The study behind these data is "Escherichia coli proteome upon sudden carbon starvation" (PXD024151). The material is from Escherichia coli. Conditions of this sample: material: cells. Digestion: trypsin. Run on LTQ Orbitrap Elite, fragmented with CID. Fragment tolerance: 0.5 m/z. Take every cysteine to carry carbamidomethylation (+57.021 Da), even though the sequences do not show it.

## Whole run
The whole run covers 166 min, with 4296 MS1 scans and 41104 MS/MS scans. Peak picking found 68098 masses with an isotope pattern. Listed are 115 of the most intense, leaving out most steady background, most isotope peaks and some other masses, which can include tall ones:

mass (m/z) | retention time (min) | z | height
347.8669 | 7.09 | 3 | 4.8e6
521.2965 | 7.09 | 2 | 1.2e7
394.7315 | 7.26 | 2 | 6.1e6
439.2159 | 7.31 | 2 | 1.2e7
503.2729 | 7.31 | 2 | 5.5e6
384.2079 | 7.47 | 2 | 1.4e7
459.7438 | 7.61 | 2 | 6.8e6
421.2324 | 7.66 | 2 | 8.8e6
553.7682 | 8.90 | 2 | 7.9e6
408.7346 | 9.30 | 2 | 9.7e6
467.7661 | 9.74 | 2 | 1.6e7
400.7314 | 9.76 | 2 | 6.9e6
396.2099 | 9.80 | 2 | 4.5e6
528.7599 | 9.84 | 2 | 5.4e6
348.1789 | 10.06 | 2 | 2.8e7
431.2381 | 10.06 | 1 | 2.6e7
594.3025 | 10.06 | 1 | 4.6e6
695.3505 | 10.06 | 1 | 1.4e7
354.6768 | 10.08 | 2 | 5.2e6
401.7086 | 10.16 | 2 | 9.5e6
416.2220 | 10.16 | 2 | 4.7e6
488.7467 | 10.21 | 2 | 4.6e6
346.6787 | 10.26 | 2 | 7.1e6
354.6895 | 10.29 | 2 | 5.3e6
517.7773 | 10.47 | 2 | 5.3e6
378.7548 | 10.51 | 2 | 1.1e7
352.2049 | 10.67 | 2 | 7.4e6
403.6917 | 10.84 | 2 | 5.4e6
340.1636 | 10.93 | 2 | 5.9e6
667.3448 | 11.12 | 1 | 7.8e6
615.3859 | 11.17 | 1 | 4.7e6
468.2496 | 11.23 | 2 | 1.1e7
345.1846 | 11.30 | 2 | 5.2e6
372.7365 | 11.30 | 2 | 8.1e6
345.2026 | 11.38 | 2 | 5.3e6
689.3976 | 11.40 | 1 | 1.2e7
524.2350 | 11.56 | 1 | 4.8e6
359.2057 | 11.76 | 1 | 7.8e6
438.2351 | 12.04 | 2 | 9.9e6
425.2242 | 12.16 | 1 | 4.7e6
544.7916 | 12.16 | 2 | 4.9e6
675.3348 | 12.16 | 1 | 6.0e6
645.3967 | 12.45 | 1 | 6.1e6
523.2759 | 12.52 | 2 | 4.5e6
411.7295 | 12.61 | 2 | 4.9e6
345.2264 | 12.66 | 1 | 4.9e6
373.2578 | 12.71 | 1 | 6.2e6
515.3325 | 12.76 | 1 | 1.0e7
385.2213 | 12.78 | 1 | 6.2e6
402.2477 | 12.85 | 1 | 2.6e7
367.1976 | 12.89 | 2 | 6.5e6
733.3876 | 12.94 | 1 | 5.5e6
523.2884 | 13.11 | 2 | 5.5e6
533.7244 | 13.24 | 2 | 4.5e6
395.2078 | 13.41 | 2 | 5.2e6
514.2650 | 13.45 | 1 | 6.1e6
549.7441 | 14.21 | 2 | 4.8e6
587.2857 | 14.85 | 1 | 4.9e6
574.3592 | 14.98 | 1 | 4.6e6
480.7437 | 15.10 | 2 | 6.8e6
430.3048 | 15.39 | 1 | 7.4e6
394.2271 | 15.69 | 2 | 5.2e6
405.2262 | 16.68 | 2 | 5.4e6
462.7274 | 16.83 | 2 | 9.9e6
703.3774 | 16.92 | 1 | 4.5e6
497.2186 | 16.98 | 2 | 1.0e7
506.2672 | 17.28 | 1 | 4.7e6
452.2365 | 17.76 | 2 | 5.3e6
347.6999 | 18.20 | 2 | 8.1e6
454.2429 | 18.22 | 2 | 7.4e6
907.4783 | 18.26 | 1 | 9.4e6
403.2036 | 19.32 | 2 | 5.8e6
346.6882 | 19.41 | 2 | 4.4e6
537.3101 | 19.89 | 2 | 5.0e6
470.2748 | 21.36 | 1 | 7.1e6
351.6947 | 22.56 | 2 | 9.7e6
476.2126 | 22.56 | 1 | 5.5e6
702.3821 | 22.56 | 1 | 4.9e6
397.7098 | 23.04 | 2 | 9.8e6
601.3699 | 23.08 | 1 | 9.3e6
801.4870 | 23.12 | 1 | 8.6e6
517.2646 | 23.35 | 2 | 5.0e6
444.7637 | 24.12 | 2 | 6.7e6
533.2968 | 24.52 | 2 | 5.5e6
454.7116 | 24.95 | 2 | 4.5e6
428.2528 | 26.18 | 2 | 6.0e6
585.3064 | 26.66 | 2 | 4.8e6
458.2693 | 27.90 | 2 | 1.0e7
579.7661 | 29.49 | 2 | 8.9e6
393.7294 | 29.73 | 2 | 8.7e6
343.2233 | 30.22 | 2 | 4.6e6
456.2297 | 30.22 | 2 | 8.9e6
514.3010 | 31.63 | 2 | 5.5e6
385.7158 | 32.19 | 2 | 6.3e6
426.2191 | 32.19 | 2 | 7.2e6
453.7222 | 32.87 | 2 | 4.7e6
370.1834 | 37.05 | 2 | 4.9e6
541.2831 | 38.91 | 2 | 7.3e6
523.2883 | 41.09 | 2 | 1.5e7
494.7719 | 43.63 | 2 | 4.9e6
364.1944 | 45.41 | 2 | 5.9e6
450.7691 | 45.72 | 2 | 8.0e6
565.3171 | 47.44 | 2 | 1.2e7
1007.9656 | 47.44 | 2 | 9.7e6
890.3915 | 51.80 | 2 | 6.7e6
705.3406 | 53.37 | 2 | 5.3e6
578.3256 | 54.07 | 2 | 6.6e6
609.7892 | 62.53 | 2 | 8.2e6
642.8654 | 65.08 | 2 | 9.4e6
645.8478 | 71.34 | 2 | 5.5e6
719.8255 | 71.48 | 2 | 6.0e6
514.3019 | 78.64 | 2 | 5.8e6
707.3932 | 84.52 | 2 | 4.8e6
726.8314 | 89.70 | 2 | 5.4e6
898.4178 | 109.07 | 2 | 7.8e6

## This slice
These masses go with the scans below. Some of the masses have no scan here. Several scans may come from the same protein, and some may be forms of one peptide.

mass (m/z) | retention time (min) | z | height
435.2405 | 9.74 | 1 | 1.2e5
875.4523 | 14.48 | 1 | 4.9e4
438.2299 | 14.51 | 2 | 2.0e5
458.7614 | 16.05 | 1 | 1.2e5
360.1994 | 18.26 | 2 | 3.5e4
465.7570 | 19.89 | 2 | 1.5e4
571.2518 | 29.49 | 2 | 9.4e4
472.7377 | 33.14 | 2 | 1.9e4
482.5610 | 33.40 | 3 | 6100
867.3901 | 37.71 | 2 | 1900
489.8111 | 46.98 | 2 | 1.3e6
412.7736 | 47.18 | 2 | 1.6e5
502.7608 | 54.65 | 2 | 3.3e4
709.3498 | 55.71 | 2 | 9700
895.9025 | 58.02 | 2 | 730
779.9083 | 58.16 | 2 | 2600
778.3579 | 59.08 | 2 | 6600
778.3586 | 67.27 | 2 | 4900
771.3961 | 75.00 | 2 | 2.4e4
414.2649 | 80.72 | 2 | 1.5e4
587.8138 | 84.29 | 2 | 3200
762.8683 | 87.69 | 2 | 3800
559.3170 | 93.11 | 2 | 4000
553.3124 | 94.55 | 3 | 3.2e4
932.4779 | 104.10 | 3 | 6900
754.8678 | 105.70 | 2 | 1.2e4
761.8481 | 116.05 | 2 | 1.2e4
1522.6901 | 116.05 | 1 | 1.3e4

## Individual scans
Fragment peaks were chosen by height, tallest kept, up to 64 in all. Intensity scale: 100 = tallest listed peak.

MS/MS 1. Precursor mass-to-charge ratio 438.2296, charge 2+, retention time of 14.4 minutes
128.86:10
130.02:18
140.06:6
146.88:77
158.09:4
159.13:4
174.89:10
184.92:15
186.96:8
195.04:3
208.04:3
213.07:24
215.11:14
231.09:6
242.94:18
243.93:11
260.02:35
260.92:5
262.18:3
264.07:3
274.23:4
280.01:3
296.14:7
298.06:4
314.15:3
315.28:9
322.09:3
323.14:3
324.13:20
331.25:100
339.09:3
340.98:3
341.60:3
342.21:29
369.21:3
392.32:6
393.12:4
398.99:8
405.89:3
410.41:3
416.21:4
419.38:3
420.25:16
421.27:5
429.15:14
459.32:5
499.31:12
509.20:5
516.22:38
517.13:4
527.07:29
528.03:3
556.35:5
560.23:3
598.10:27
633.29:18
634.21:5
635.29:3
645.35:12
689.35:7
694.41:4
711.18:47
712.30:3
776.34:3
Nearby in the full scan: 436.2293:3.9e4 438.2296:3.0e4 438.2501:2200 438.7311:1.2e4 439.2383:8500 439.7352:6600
Leading candidate: ETEGQALK
Estimated probability: 99%
From: Endoribonuclease YicC (yicC, P23839)
Peaks accounted for: y3 (331.25), y1 (146.88), b7-H2O (711.18), y5 (516.22), y2 (260.02), b3-H2O (342.21), b5-H2O (527.07), b6-H2O (598.10), b2-H2O (213.07), y1-NH3 (130.02), precursor-H2O^2 (429.15), y6 (645.35), b4-H2O (398.99), b2 (231.09), y4 (459.32)

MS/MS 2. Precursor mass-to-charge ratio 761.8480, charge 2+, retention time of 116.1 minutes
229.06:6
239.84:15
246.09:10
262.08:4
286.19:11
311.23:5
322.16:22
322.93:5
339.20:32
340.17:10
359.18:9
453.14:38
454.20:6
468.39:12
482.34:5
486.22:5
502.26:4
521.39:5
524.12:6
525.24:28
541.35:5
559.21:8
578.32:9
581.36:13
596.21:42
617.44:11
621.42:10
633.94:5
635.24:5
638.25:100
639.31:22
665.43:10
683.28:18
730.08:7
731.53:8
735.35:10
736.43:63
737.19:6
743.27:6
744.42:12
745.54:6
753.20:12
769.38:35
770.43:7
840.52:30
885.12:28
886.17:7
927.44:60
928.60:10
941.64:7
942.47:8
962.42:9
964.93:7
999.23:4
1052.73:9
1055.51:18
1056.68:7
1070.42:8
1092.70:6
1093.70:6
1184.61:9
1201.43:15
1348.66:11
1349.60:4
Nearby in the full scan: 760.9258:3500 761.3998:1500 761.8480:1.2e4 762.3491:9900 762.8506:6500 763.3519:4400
Leading candidate: (pyro)-QQVEGASAMGQMFR
Estimated probability: 99%
From: Protein YdgA (ydgA, P77804)
Peaks accounted for: y5 (638.25), b8-H2O (736.43), y8 (927.44), b6 (596.21), y3 (453.14), y6 (769.38), b3 (339.20), y7 (840.52), b5 (525.24), y2 or b3-NH3 (322.16), y5 M+1 (639.31), y10 (1055.51), b7 (683.28), b12 (1201.43), y4 (581.36), precursor-H2O^2 (753.20), b4 (468.39), b13 (1348.66), b7-H2O (665.43), y5-NH3 (621.42), y8 M+1 (928.60), b6-H2O (578.32), y11 (1184.61), b10 (942.47), b11 (1070.42), y6 M+1 (770.43), y10 M+1 (1056.68), y3 M+1 (454.20), a3 (311.23), b13 M+1 (1349.60)

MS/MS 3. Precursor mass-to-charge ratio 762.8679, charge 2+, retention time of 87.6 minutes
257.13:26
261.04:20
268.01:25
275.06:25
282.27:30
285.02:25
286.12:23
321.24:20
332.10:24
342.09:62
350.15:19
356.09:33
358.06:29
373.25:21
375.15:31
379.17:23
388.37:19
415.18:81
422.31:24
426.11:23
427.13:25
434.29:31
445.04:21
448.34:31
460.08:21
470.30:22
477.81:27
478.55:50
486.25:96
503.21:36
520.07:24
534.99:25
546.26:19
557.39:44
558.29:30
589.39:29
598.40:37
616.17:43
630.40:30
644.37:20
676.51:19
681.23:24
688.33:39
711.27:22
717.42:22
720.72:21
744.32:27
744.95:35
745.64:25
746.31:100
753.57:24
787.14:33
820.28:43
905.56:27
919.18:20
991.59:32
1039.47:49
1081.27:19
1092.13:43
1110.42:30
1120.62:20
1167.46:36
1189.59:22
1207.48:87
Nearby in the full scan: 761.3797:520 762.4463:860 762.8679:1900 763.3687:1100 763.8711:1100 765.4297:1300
Leading candidate: FGISEGM(ox)VMAAGPGGK
Estimated probability: 99%
From: Methionine--tRNA ligase (metG, P00959)
Peaks accounted for: y6 (486.25), y13 (1207.48), y5 (415.18), b10 (1039.47), y7 (557.39), y8 (688.33), b12 (1167.46), y11 (991.59), b11 (1110.42), y4 (358.06), y12 (1120.62), y3 (261.04)

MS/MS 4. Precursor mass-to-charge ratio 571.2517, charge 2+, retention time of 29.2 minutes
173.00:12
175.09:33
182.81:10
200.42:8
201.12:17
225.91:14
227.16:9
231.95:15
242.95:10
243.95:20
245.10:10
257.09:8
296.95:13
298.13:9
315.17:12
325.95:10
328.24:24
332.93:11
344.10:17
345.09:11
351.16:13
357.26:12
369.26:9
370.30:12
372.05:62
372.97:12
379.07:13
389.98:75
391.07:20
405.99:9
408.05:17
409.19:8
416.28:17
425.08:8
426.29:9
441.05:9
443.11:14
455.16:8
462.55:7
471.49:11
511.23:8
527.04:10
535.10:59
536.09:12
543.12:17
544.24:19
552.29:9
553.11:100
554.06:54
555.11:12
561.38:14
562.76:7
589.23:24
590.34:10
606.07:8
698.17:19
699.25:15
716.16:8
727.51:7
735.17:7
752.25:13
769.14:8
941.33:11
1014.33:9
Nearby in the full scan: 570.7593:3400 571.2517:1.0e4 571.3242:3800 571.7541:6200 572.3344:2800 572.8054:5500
Leading candidate: AEN(-nh3)QYYGTGR
Estimated probability: 50%
Not ruled out: AENQ(-nh3)YYGTGR 20%
From: Small ribosomal subunit protein uS9 (rpsI, P0A7X5), if the peptide is right
Peaks accounted for (top candidate): y5 (553.11), y4 (389.98), y4-H2O (372.05), y1 (175.09), b5 (589.23), y4 M+1 (391.07), b2 (201.12), b4-H2O (408.05), y2 (231.95), b6 (752.25), y4-H2O M+1 (372.97), a2 (173.00), y3-H2O (315.17), y8 (941.33), y3 (332.93), b5 M+1 (590.34), y6 (716.16), b6-NH3 (735.17)

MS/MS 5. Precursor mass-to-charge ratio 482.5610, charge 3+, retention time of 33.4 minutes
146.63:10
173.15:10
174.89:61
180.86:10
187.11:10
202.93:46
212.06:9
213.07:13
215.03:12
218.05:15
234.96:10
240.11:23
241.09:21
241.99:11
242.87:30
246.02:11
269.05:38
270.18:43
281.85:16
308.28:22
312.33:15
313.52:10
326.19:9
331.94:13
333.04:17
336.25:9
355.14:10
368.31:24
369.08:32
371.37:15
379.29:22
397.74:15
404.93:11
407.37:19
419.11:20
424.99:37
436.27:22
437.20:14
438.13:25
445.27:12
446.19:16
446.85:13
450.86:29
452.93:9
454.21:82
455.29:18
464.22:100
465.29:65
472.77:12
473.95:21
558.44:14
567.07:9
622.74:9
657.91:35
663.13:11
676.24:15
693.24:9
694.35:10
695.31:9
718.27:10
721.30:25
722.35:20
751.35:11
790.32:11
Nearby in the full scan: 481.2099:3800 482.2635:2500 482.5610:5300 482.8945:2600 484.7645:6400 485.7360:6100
Leading candidate: MAENQYYGTGRR
Estimated probability: 90%
From: Small ribosomal subunit protein uS9 (rpsI, P0A7X5)
Peaks accounted for: y1 or a2 (174.89), b2 (202.93), y11^2 (657.91), b6^2 (369.08), b7^2 (450.86), b4 (446.19), y6^2 (355.14)

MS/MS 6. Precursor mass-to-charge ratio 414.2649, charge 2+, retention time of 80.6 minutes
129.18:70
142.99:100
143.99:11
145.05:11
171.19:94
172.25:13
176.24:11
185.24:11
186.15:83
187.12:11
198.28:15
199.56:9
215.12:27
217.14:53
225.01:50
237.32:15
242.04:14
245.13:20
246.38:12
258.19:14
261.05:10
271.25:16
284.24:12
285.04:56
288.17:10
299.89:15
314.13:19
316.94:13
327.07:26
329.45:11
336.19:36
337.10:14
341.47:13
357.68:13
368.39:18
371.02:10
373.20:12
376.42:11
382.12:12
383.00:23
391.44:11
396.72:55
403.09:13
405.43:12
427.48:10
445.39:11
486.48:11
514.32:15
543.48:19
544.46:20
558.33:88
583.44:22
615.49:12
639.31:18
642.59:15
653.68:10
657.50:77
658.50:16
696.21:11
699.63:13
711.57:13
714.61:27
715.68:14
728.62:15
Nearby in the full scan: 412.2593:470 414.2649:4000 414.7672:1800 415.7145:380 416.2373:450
Leading candidate: unknown

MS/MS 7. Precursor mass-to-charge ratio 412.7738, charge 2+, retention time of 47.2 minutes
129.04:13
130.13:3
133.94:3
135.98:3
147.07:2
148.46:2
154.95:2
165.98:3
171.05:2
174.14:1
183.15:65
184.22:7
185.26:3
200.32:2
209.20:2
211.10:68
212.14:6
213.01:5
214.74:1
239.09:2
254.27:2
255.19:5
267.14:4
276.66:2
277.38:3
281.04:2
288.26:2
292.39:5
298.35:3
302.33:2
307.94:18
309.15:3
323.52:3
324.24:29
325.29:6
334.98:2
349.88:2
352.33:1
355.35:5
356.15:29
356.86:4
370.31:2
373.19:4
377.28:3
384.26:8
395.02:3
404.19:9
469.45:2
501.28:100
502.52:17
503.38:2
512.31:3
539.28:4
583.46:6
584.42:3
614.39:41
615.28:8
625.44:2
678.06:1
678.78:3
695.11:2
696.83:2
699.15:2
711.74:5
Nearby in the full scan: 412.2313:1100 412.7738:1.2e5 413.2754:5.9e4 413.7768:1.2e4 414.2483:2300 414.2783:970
Leading candidate: IPLPTRK
Estimated probability: 95%
From: Small ribosomal subunit protein uS10 (rpsJ, P0A7R7)
Peaks accounted for: y4 (501.28), b2 (211.10), a2 (183.15), y5 (614.39), b3 (324.24), y6^2 (356.15), y5^2 (307.94), y1-H2O (129.04), y5 M+1 (615.28), y1 (147.07)

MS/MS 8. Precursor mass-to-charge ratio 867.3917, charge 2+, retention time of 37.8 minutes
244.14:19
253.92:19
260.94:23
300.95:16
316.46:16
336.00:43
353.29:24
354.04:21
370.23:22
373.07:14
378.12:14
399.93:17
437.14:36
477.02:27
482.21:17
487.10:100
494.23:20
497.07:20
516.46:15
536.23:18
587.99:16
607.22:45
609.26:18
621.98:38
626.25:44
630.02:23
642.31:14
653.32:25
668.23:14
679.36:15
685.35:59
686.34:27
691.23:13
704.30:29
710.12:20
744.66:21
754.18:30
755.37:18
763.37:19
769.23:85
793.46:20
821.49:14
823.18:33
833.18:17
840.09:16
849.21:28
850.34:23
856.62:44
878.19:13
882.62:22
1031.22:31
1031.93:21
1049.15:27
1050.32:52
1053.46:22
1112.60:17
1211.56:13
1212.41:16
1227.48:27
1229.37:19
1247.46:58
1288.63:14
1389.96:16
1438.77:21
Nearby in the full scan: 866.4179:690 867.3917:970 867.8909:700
Leading candidate: EFTEDKQGNPTPEGQG
Estimated probability: 99%
From: Putative transferase YhbX (yhbX, P58216)
Peaks accounted for: y5 (487.10), y7 (685.35), b11 (1247.46), y9 (856.62), b5 (621.98), y12 (1227.48), y7 M+1 (686.34), y3 (260.94), b11-H2O (1229.37), y11 (1112.60), y6 (587.99), b3 (378.12), y7-NH3 (668.23), y4-NH3 (373.07), b7 (878.19)

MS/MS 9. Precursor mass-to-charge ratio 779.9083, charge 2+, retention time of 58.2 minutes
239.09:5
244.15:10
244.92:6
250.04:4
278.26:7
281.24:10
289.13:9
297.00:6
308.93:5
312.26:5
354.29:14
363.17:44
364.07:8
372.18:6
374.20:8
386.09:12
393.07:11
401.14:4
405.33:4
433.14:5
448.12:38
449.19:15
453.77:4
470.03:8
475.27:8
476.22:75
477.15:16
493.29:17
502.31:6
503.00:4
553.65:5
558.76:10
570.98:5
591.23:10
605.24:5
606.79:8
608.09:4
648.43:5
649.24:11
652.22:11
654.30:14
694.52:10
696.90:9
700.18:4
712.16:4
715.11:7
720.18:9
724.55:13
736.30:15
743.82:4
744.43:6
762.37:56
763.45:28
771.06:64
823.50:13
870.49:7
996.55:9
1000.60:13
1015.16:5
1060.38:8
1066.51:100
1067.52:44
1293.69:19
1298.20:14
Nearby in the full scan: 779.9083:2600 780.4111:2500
Leading candidate: QHNIPVYYTAQPK
Estimated probability: 98%
From: Enterobactin synthase component B (entB, P0ADI5)
Peaks accounted for: y9 (1066.51), b4-NH3 (476.22), precursor-H2O^2 (771.06), b3-NH3 (363.17), y9 M+1 (1067.52), y11 (1293.69), b4 (493.29), b4-NH3 M+1 (477.15), y3-H2O or y6^2 (354.29), b9^2 (558.76), y2 (244.15), b3-NH3 M+1 (364.07), b4-H2O (475.27), y7 (870.49), y3 (372.18)

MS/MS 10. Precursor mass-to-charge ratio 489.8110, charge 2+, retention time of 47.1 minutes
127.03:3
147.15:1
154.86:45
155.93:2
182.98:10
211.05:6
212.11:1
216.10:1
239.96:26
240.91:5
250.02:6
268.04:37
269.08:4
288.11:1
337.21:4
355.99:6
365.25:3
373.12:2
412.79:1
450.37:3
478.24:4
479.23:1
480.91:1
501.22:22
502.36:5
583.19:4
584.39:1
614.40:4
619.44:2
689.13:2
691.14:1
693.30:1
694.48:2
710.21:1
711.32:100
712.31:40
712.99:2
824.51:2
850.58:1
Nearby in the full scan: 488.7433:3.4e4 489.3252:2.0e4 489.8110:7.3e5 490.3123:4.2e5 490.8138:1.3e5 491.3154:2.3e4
Against scan 7, this peptide measures about 154.07 Da heavier. Shared peaks include that scan's y4 and y5. Shifted by that mass: that scan's b2 to 365.25 (b4 here), b3 to 478.24 (b5 here).
Leading candidate: GPIPLPTRK
Estimated probability: 99%
From: Small ribosomal subunit protein uS10 (rpsJ, P0A7R7)
Peaks accounted for: y6 (711.32), b2 (154.86), y6 M+1 (712.31), b3 (268.04), a3 (239.96), y4 (501.22), b3-H2O (250.02), y4 M+1 (502.36), b5 (478.24), a4 (337.21), y5 (614.40), a5 (450.37), b4 (365.25), a2 (127.03), y7 (824.51), b5 M+1 (479.23)

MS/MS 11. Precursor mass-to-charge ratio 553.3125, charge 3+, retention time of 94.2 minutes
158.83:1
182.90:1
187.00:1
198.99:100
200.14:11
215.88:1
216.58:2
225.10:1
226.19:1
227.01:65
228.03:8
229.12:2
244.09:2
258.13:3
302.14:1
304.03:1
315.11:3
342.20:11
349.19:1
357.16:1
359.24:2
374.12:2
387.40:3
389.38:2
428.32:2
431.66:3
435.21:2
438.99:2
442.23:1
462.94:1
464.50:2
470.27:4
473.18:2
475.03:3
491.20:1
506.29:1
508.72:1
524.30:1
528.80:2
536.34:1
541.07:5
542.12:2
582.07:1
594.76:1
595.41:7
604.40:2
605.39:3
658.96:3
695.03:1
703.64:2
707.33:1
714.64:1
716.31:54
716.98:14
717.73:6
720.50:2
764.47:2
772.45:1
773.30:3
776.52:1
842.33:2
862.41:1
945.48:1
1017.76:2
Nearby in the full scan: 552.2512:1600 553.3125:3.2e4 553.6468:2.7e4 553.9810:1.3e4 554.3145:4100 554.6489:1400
Leading candidate: LIDQATAEIVETAKR
Estimated probability: 99%
From: Small ribosomal subunit protein uS10 (rpsJ, P0A7R7)
Peaks accounted for: a2 (198.99), b2 (227.01), y13^2 (716.31), b3 (342.20), b4 (470.27), y12^2 (658.96), y14^2 (773.30), y5 (604.40), y6 (703.64)

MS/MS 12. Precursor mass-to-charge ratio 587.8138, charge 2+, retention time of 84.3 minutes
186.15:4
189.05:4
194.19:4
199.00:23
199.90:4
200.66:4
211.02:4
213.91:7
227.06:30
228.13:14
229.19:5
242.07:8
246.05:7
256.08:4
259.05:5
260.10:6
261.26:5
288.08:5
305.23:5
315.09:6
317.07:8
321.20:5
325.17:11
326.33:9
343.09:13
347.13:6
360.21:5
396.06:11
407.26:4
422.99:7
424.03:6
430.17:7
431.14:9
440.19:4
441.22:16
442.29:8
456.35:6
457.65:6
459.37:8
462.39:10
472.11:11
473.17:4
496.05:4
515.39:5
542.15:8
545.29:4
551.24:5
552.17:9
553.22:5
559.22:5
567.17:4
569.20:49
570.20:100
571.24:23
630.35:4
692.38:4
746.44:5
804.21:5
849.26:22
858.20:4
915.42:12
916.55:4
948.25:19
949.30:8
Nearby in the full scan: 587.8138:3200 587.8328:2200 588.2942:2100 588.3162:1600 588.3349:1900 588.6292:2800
Leading candidate: MQGEAIDIKAV
Estimated probability: 90%
From: Dual-specificity RNA methyltransferase RlmN (rlmN, Q8XAA4)
Peaks accounted for: y9 (915.42), b2-H2O (242.07), y4 (430.17), b2 (260.10), y5 (545.29), y9 M+1 (916.55), y2 (189.05), b6 (630.35)

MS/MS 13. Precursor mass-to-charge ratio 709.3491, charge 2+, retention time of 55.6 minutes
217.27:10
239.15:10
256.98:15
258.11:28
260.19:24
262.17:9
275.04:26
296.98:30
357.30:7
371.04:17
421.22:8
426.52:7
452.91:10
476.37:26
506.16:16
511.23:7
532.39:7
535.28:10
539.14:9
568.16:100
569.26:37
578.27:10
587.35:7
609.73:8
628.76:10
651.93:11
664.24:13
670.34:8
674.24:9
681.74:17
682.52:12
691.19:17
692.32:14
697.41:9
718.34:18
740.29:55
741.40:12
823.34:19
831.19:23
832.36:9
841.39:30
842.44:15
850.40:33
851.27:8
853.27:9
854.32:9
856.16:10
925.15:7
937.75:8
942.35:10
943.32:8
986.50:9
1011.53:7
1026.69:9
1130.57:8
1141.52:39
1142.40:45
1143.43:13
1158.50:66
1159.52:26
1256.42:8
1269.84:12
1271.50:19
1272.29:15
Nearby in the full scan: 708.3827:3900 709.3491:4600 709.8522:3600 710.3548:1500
Leading candidate: no reliable match

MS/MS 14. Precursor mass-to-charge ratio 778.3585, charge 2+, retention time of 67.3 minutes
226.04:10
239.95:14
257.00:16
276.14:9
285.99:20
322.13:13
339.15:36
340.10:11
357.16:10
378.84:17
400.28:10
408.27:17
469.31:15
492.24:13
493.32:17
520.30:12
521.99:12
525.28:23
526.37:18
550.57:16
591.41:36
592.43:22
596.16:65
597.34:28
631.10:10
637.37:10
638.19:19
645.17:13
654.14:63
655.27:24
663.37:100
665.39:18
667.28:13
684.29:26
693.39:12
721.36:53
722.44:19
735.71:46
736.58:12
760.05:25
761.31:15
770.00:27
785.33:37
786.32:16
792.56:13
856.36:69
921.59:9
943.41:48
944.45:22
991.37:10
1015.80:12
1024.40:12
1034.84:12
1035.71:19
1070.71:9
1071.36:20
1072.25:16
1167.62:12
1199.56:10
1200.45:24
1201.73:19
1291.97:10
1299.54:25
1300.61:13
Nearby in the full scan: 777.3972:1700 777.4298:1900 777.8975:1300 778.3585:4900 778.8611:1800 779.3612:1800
Leading candidate: QQVEGASAMGQM(ox)FR
Estimated probability: 99%
From: Protein YdgA (ydgA, P77804)
Peaks accounted for: y7 (856.36), b6-NH3 (596.16), y5 (654.14), y8 (943.41), y6 (785.33), b3-NH3 (339.15), y12 (1299.54), y5 M+1 (655.27), y11 (1200.45), b5-NH3 (525.28), y8 M+1 (944.45), y10 (1071.36), b2 (257.00), y10 M+1 (1072.25), y6 M+1 (786.32), y3 (469.31), y12 M+1 (1300.61), y2 (322.13)

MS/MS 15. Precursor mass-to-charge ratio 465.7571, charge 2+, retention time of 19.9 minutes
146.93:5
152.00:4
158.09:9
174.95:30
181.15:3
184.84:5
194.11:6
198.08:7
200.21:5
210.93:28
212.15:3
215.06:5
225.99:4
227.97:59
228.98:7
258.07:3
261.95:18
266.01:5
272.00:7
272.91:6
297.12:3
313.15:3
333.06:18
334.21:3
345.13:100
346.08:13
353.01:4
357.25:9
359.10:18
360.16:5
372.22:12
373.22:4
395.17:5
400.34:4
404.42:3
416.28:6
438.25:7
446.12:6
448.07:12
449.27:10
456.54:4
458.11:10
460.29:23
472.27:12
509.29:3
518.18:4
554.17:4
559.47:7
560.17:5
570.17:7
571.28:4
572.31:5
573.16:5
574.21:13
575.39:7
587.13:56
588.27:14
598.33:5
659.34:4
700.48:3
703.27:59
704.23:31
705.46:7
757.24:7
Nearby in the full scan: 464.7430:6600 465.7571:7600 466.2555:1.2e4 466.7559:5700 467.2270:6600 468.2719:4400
Leading candidate: VQEQLASR
Estimated probability: 99%
From: ATP-dependent RNA helicase HrpB (hrpB, P37024)
Peaks accounted for: y6 (703.27), b2 (227.97), y6 M+1 (704.23), y1 (174.95), b2-NH3 (210.93), y3 (333.06), y2 (261.95), y5 (574.21), y1-NH3 (158.09), b3 (357.25), y4 (446.12), b5 (598.33)

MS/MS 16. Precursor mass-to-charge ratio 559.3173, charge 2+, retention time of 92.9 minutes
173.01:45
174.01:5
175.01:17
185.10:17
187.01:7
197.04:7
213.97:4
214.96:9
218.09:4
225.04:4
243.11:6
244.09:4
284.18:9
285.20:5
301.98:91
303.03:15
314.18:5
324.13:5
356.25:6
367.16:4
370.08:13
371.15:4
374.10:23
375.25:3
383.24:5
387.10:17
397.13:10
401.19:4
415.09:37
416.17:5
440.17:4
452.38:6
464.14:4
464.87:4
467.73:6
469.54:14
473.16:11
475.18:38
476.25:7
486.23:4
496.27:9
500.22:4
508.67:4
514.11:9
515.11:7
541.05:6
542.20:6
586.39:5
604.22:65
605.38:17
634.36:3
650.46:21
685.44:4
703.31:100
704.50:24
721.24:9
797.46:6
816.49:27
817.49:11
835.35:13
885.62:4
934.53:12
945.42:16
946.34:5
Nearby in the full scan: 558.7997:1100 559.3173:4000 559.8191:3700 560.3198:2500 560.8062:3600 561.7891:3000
Leading candidate: TAEIVETAKR
Estimated probability: 99%
From: Small ribosomal subunit protein uS10 (rpsJ, P0A7R7)
Peaks accounted for: y6 (703.31), b3 (301.98), y5 (604.22), b2 (173.01), y4 (475.18), b4 (415.09), y7 (816.49), y6 M+1 (704.50), y3 (374.10), y1 (175.01), a4 (387.10), y5 M+1 (605.38), y8 (945.42), y7 M+1 (817.49), y8^2 (473.16), b4-H2O (397.13), b5 (514.11), y4 M+1 (476.25), y8 M+1 (946.34), b4 M+1 (416.17), a5 (486.23), y9^2 (508.67), y3 M+1 (375.25)

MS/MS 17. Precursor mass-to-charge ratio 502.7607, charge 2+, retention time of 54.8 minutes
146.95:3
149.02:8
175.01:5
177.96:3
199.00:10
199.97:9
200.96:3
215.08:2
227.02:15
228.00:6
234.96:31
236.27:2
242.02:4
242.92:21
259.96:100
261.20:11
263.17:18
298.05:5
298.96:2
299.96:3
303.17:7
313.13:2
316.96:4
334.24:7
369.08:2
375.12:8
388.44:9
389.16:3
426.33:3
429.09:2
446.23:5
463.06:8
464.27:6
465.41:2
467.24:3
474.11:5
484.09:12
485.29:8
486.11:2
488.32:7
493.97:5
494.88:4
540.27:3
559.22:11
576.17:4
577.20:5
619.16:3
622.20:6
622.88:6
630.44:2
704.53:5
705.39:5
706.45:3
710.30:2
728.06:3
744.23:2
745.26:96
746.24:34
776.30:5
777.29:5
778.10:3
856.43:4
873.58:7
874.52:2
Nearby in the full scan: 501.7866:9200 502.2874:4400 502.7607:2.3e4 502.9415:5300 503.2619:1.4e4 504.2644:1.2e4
Leading candidate: MQGEAIDIK
Estimated probability: 99%
From: Dual-specificity RNA methyltransferase RlmN (rlmN, Q8XAA4)
Peaks accounted for: b2 (259.96), y7 or b7 (745.26), b2-NH3 (242.92), y5 (559.22), y3 (375.12), y8-NH3 (856.43), b3 (316.96), b3-NH3 (299.96), y1 (146.95), b4-NH3 (429.09)

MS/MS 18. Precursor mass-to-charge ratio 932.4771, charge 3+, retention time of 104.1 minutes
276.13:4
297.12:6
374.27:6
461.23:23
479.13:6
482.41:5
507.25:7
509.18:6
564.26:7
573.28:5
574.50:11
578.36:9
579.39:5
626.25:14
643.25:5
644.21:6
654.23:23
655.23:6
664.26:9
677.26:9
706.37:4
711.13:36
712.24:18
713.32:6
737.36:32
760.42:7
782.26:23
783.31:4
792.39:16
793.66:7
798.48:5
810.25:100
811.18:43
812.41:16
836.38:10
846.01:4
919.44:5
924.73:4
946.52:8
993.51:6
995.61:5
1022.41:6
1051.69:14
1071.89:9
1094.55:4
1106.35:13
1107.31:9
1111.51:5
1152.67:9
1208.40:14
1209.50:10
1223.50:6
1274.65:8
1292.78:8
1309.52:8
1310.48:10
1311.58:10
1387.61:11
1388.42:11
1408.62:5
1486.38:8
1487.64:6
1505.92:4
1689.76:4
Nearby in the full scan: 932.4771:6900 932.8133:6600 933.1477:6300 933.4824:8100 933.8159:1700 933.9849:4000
Leading candidate: (pyro)-QIYEHGVPQAPLAVTGETEKTGTMVR
Estimated probability: 90%
From: DNA gyrase subunit B (gyrB, P0AES7)
Peaks accounted for: b7 (810.25), b7 M+1 (811.18), b6 (711.13), a7 (782.26), y8^2 (461.23), b5 (654.23), b6 M+1 (712.24), y7 (792.39), a5 (626.25), y11 (1208.40), b10 (1106.35), b13 M+1 (1388.42), b13 (1387.61), y16-H2O^2 (836.38), b25^2 (1311.58), y11 M+1 (1209.50), y21^2 (1071.89), b10 M+1 (1107.31), y6 (664.26), y12 (1309.52), y22^3 (760.42), y9 (1022.41), y13 (1408.62), y16 (1689.76)

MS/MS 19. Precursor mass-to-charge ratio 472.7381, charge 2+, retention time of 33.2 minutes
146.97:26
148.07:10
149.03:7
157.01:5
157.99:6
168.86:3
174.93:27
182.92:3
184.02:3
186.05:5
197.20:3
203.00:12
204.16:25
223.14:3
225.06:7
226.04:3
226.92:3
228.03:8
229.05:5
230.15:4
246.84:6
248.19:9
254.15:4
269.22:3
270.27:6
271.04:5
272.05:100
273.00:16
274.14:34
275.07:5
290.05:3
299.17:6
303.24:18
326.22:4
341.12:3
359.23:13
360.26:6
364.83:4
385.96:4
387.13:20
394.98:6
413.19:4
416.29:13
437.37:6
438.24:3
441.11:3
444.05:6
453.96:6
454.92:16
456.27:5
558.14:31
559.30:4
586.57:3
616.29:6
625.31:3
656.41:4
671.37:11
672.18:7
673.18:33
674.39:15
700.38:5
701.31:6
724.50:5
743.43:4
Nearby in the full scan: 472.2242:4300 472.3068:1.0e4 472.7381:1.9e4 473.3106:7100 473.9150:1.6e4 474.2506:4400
Leading candidate: MAALGNDPR
Estimated probability: 99%
From: ATP-dependent RNA helicase HrpB (hrpB, P37024)
Peaks accounted for: y2 (272.05), b3 (274.14), b7 (673.18), y5 (558.14), a2 or y1 (174.93), y3 or b4 (387.13), b2 (203.00), y6 (671.37), b5 (444.05), y1-NH3 (157.99), y1-H2O (157.01), y5 M+1 (559.30)

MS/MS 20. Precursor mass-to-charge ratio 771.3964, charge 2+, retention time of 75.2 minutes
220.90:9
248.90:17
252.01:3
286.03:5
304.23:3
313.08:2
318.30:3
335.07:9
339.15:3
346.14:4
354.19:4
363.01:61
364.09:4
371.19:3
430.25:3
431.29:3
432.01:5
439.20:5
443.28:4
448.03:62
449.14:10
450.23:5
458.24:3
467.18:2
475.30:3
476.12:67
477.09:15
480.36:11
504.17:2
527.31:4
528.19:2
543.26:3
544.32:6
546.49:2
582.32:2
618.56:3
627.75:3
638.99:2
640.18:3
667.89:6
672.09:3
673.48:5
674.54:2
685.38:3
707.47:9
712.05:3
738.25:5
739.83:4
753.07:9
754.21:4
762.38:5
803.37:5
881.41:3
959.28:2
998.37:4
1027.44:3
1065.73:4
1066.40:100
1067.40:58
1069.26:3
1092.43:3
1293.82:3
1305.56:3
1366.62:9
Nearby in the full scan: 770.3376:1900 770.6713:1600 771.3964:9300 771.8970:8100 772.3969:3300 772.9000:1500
Leading candidate: (pyro)-QHNIPVYYTAQPK
Estimated probability: 99%
From: Enterobactin synthase component B (entB, P0ADI5)
Peaks accounted for: y9 (1066.40), b4 (476.12), a4 (448.03), b3 (363.01), y9 M+1 (1067.40), b2 (248.90), b4 M+1 (477.09), a2 (220.90), a3 (335.07), y5 (544.32), precursor-H2O^2 (762.38), b3 M+1 (364.09), b3-NH3 (346.14), y4 (443.28), b8 (998.37), b4-H2O (458.24), b6 (672.09)

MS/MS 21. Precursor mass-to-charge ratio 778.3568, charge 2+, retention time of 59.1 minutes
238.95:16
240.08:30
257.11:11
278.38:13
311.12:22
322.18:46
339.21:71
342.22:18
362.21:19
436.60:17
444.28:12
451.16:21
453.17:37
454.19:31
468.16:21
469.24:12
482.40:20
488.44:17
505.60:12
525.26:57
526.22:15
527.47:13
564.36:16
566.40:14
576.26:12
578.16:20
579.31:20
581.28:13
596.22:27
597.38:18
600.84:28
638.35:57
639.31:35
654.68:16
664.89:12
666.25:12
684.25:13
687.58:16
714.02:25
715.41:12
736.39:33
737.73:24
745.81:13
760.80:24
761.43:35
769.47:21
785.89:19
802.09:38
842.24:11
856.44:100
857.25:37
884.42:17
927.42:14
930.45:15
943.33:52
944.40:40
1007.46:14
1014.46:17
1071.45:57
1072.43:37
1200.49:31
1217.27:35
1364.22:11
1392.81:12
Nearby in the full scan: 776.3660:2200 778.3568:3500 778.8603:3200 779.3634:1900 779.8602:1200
Same precursor as scan 14, but 8 min earlier. A modification may sit on another residue here, which would move the fragments between the two sites. The peaks in common include that scan's b2, y2, y7, y8, y10 and y11.
Leading candidate: QQVEGASAM(ox)GQMFR
Estimated probability: 90%
Not ruled out: QQVEGASAMGQM(ox)FR 10%
From: Protein YdgA (ydgA, P77804)
Peaks accounted for (top candidate): y7 (856.44), b3-NH3 (339.21), b5-NH3 (525.26), y5 (638.35), y10 (1071.45), y8 (943.33), y2 (322.18), y8 M+1 (944.40), y3 (453.17), y7 M+1 (857.25), y10 M+1 (1072.43), y11 (1200.49), b2-NH3 (240.08), y11^2 (600.84), b6-NH3 (596.22), precursor-H2O^2 (769.47), b4-NH3 (468.16), y9 (1014.46), b5-NH3 M+1 (526.22), y4 (581.28), b2 (257.11)

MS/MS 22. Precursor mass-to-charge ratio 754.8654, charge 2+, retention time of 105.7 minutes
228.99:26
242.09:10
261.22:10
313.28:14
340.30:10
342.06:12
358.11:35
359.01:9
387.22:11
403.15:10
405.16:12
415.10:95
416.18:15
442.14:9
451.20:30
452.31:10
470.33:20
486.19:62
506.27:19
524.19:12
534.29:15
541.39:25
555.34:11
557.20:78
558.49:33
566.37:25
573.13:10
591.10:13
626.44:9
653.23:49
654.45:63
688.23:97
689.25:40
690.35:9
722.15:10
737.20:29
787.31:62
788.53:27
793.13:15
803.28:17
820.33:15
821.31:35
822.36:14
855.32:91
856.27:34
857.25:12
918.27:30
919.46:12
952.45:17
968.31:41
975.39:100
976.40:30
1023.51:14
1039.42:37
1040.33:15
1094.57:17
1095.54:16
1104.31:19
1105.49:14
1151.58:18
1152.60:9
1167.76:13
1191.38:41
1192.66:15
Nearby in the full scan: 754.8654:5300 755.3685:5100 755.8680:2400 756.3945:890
Compared with scan 3, the neutral mass is about 16.00 Da lighter. The peaks in common include scan 3's y4, y5, y6, y7 and y8. Moved by the same mass: scan 3's b10 to 1023.51, b12 to 1151.58, y11 to 975.39, y12 to 1104.31, y13 to 1191.38.
Leading candidate: FGISEGMVMAAGPGGK
Estimated probability: 90%
From: Methionine--tRNA ligase (metG, P00959)
Peaks accounted for: y11 (975.39), y8 (688.23), y5 (415.10), y7 (557.20), y6 (486.19), y9 (787.31), y14^2 (653.23), y13 (1191.38), y8 M+1 (689.25), b8 (821.31), y4 (358.11), y11 M+1 (976.40), y10 (918.27), y12 (1104.31), b12 (1151.58), b8-H2O (803.28), b9 (952.45), b5 (534.29), y5 M+1 (416.18), y12 M+1 (1105.49), b8 M+1 (822.36), b10 (1023.51), b6 (591.10), b4 (405.16), y10 M+1 (919.46), b7 (722.15), b6-H2O (573.13), b12 M+1 (1152.60), y4 M+1 (359.01)

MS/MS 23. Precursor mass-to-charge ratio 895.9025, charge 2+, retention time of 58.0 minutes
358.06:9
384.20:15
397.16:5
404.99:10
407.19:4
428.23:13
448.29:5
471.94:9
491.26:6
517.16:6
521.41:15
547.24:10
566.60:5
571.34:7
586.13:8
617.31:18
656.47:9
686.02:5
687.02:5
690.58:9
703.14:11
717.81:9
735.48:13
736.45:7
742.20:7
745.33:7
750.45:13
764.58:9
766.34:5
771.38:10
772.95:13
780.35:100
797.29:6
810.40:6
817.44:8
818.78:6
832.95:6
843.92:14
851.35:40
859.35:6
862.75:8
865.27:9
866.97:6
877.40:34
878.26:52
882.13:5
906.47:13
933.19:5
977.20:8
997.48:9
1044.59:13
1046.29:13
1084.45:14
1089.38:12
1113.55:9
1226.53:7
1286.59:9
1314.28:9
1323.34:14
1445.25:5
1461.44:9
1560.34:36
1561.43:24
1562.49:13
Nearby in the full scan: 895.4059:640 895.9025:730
Leading candidate: unknown

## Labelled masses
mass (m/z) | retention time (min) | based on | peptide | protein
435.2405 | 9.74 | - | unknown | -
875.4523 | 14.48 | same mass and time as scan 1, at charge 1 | ETEGQALK | yicC
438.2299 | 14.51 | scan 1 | ETEGQALK | yicC
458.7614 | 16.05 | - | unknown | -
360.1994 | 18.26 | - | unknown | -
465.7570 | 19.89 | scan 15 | VQEQLASR | hrpB
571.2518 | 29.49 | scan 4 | AEN(-nh3)QYYGTGR (uncertain) | rpsI, if the peptide is right
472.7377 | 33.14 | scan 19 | MAALGNDPR | hrpB
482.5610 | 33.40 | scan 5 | MAENQYYGTGRR | rpsI
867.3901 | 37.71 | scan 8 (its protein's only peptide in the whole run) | EFTEDKQGNPTPEGQG | yhbX (rests on one peptide)
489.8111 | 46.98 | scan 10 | GPIPLPTRK | rpsJ
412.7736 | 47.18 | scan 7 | IPLPTRK | rpsJ
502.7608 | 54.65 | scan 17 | MQGEAIDIK | rlmN
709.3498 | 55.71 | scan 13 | unknown | -
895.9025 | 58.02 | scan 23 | unknown | -
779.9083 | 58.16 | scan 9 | QHNIPVYYTAQPK | entB
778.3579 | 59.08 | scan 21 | QQVEGASAM(ox)GQMFR (site uncertain) | ydgA
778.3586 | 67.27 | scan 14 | QQVEGASAMGQM(ox)FR | ydgA
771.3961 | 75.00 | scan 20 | (pyro)-QHNIPVYYTAQPK | entB
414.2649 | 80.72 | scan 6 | unknown | -
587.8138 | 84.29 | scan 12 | MQGEAIDIKAV | rlmN
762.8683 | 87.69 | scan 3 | FGISEGM(ox)VMAAGPGGK | metG
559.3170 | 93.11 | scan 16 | TAEIVETAKR | rpsJ
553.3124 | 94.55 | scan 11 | LIDQATAEIVETAKR | rpsJ
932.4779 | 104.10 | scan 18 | (pyro)-QIYEHGVPQAPLAVTGETEKTGTMVR | gyrB
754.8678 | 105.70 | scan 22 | FGISEGMVMAAGPGGK | metG
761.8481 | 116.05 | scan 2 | (pyro)-QQVEGASAMGQMFR | ydgA
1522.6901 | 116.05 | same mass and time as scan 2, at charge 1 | (pyro)-QQVEGASAMGQMFR | ydgA

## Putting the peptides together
- Scans 7, 10, 11 and 16: 4 peptides of Small ribosomal subunit protein uS10 (rpsJ, P0A7R7). These scans cover residues 17-31 and 38-46 of its 103 residues.
- Scans 12 and 17: 2 peptides of Dual-specificity RNA methyltransferase RlmN (rlmN, Q8XAA4). These scans cover residues 374-384 of its 384 residues.
- Scans 15 and 19: 2 peptides of ATP-dependent RNA helicase HrpB (hrpB, P37024). These scans cover residues 228-235 and 411-419 of its 809 residues.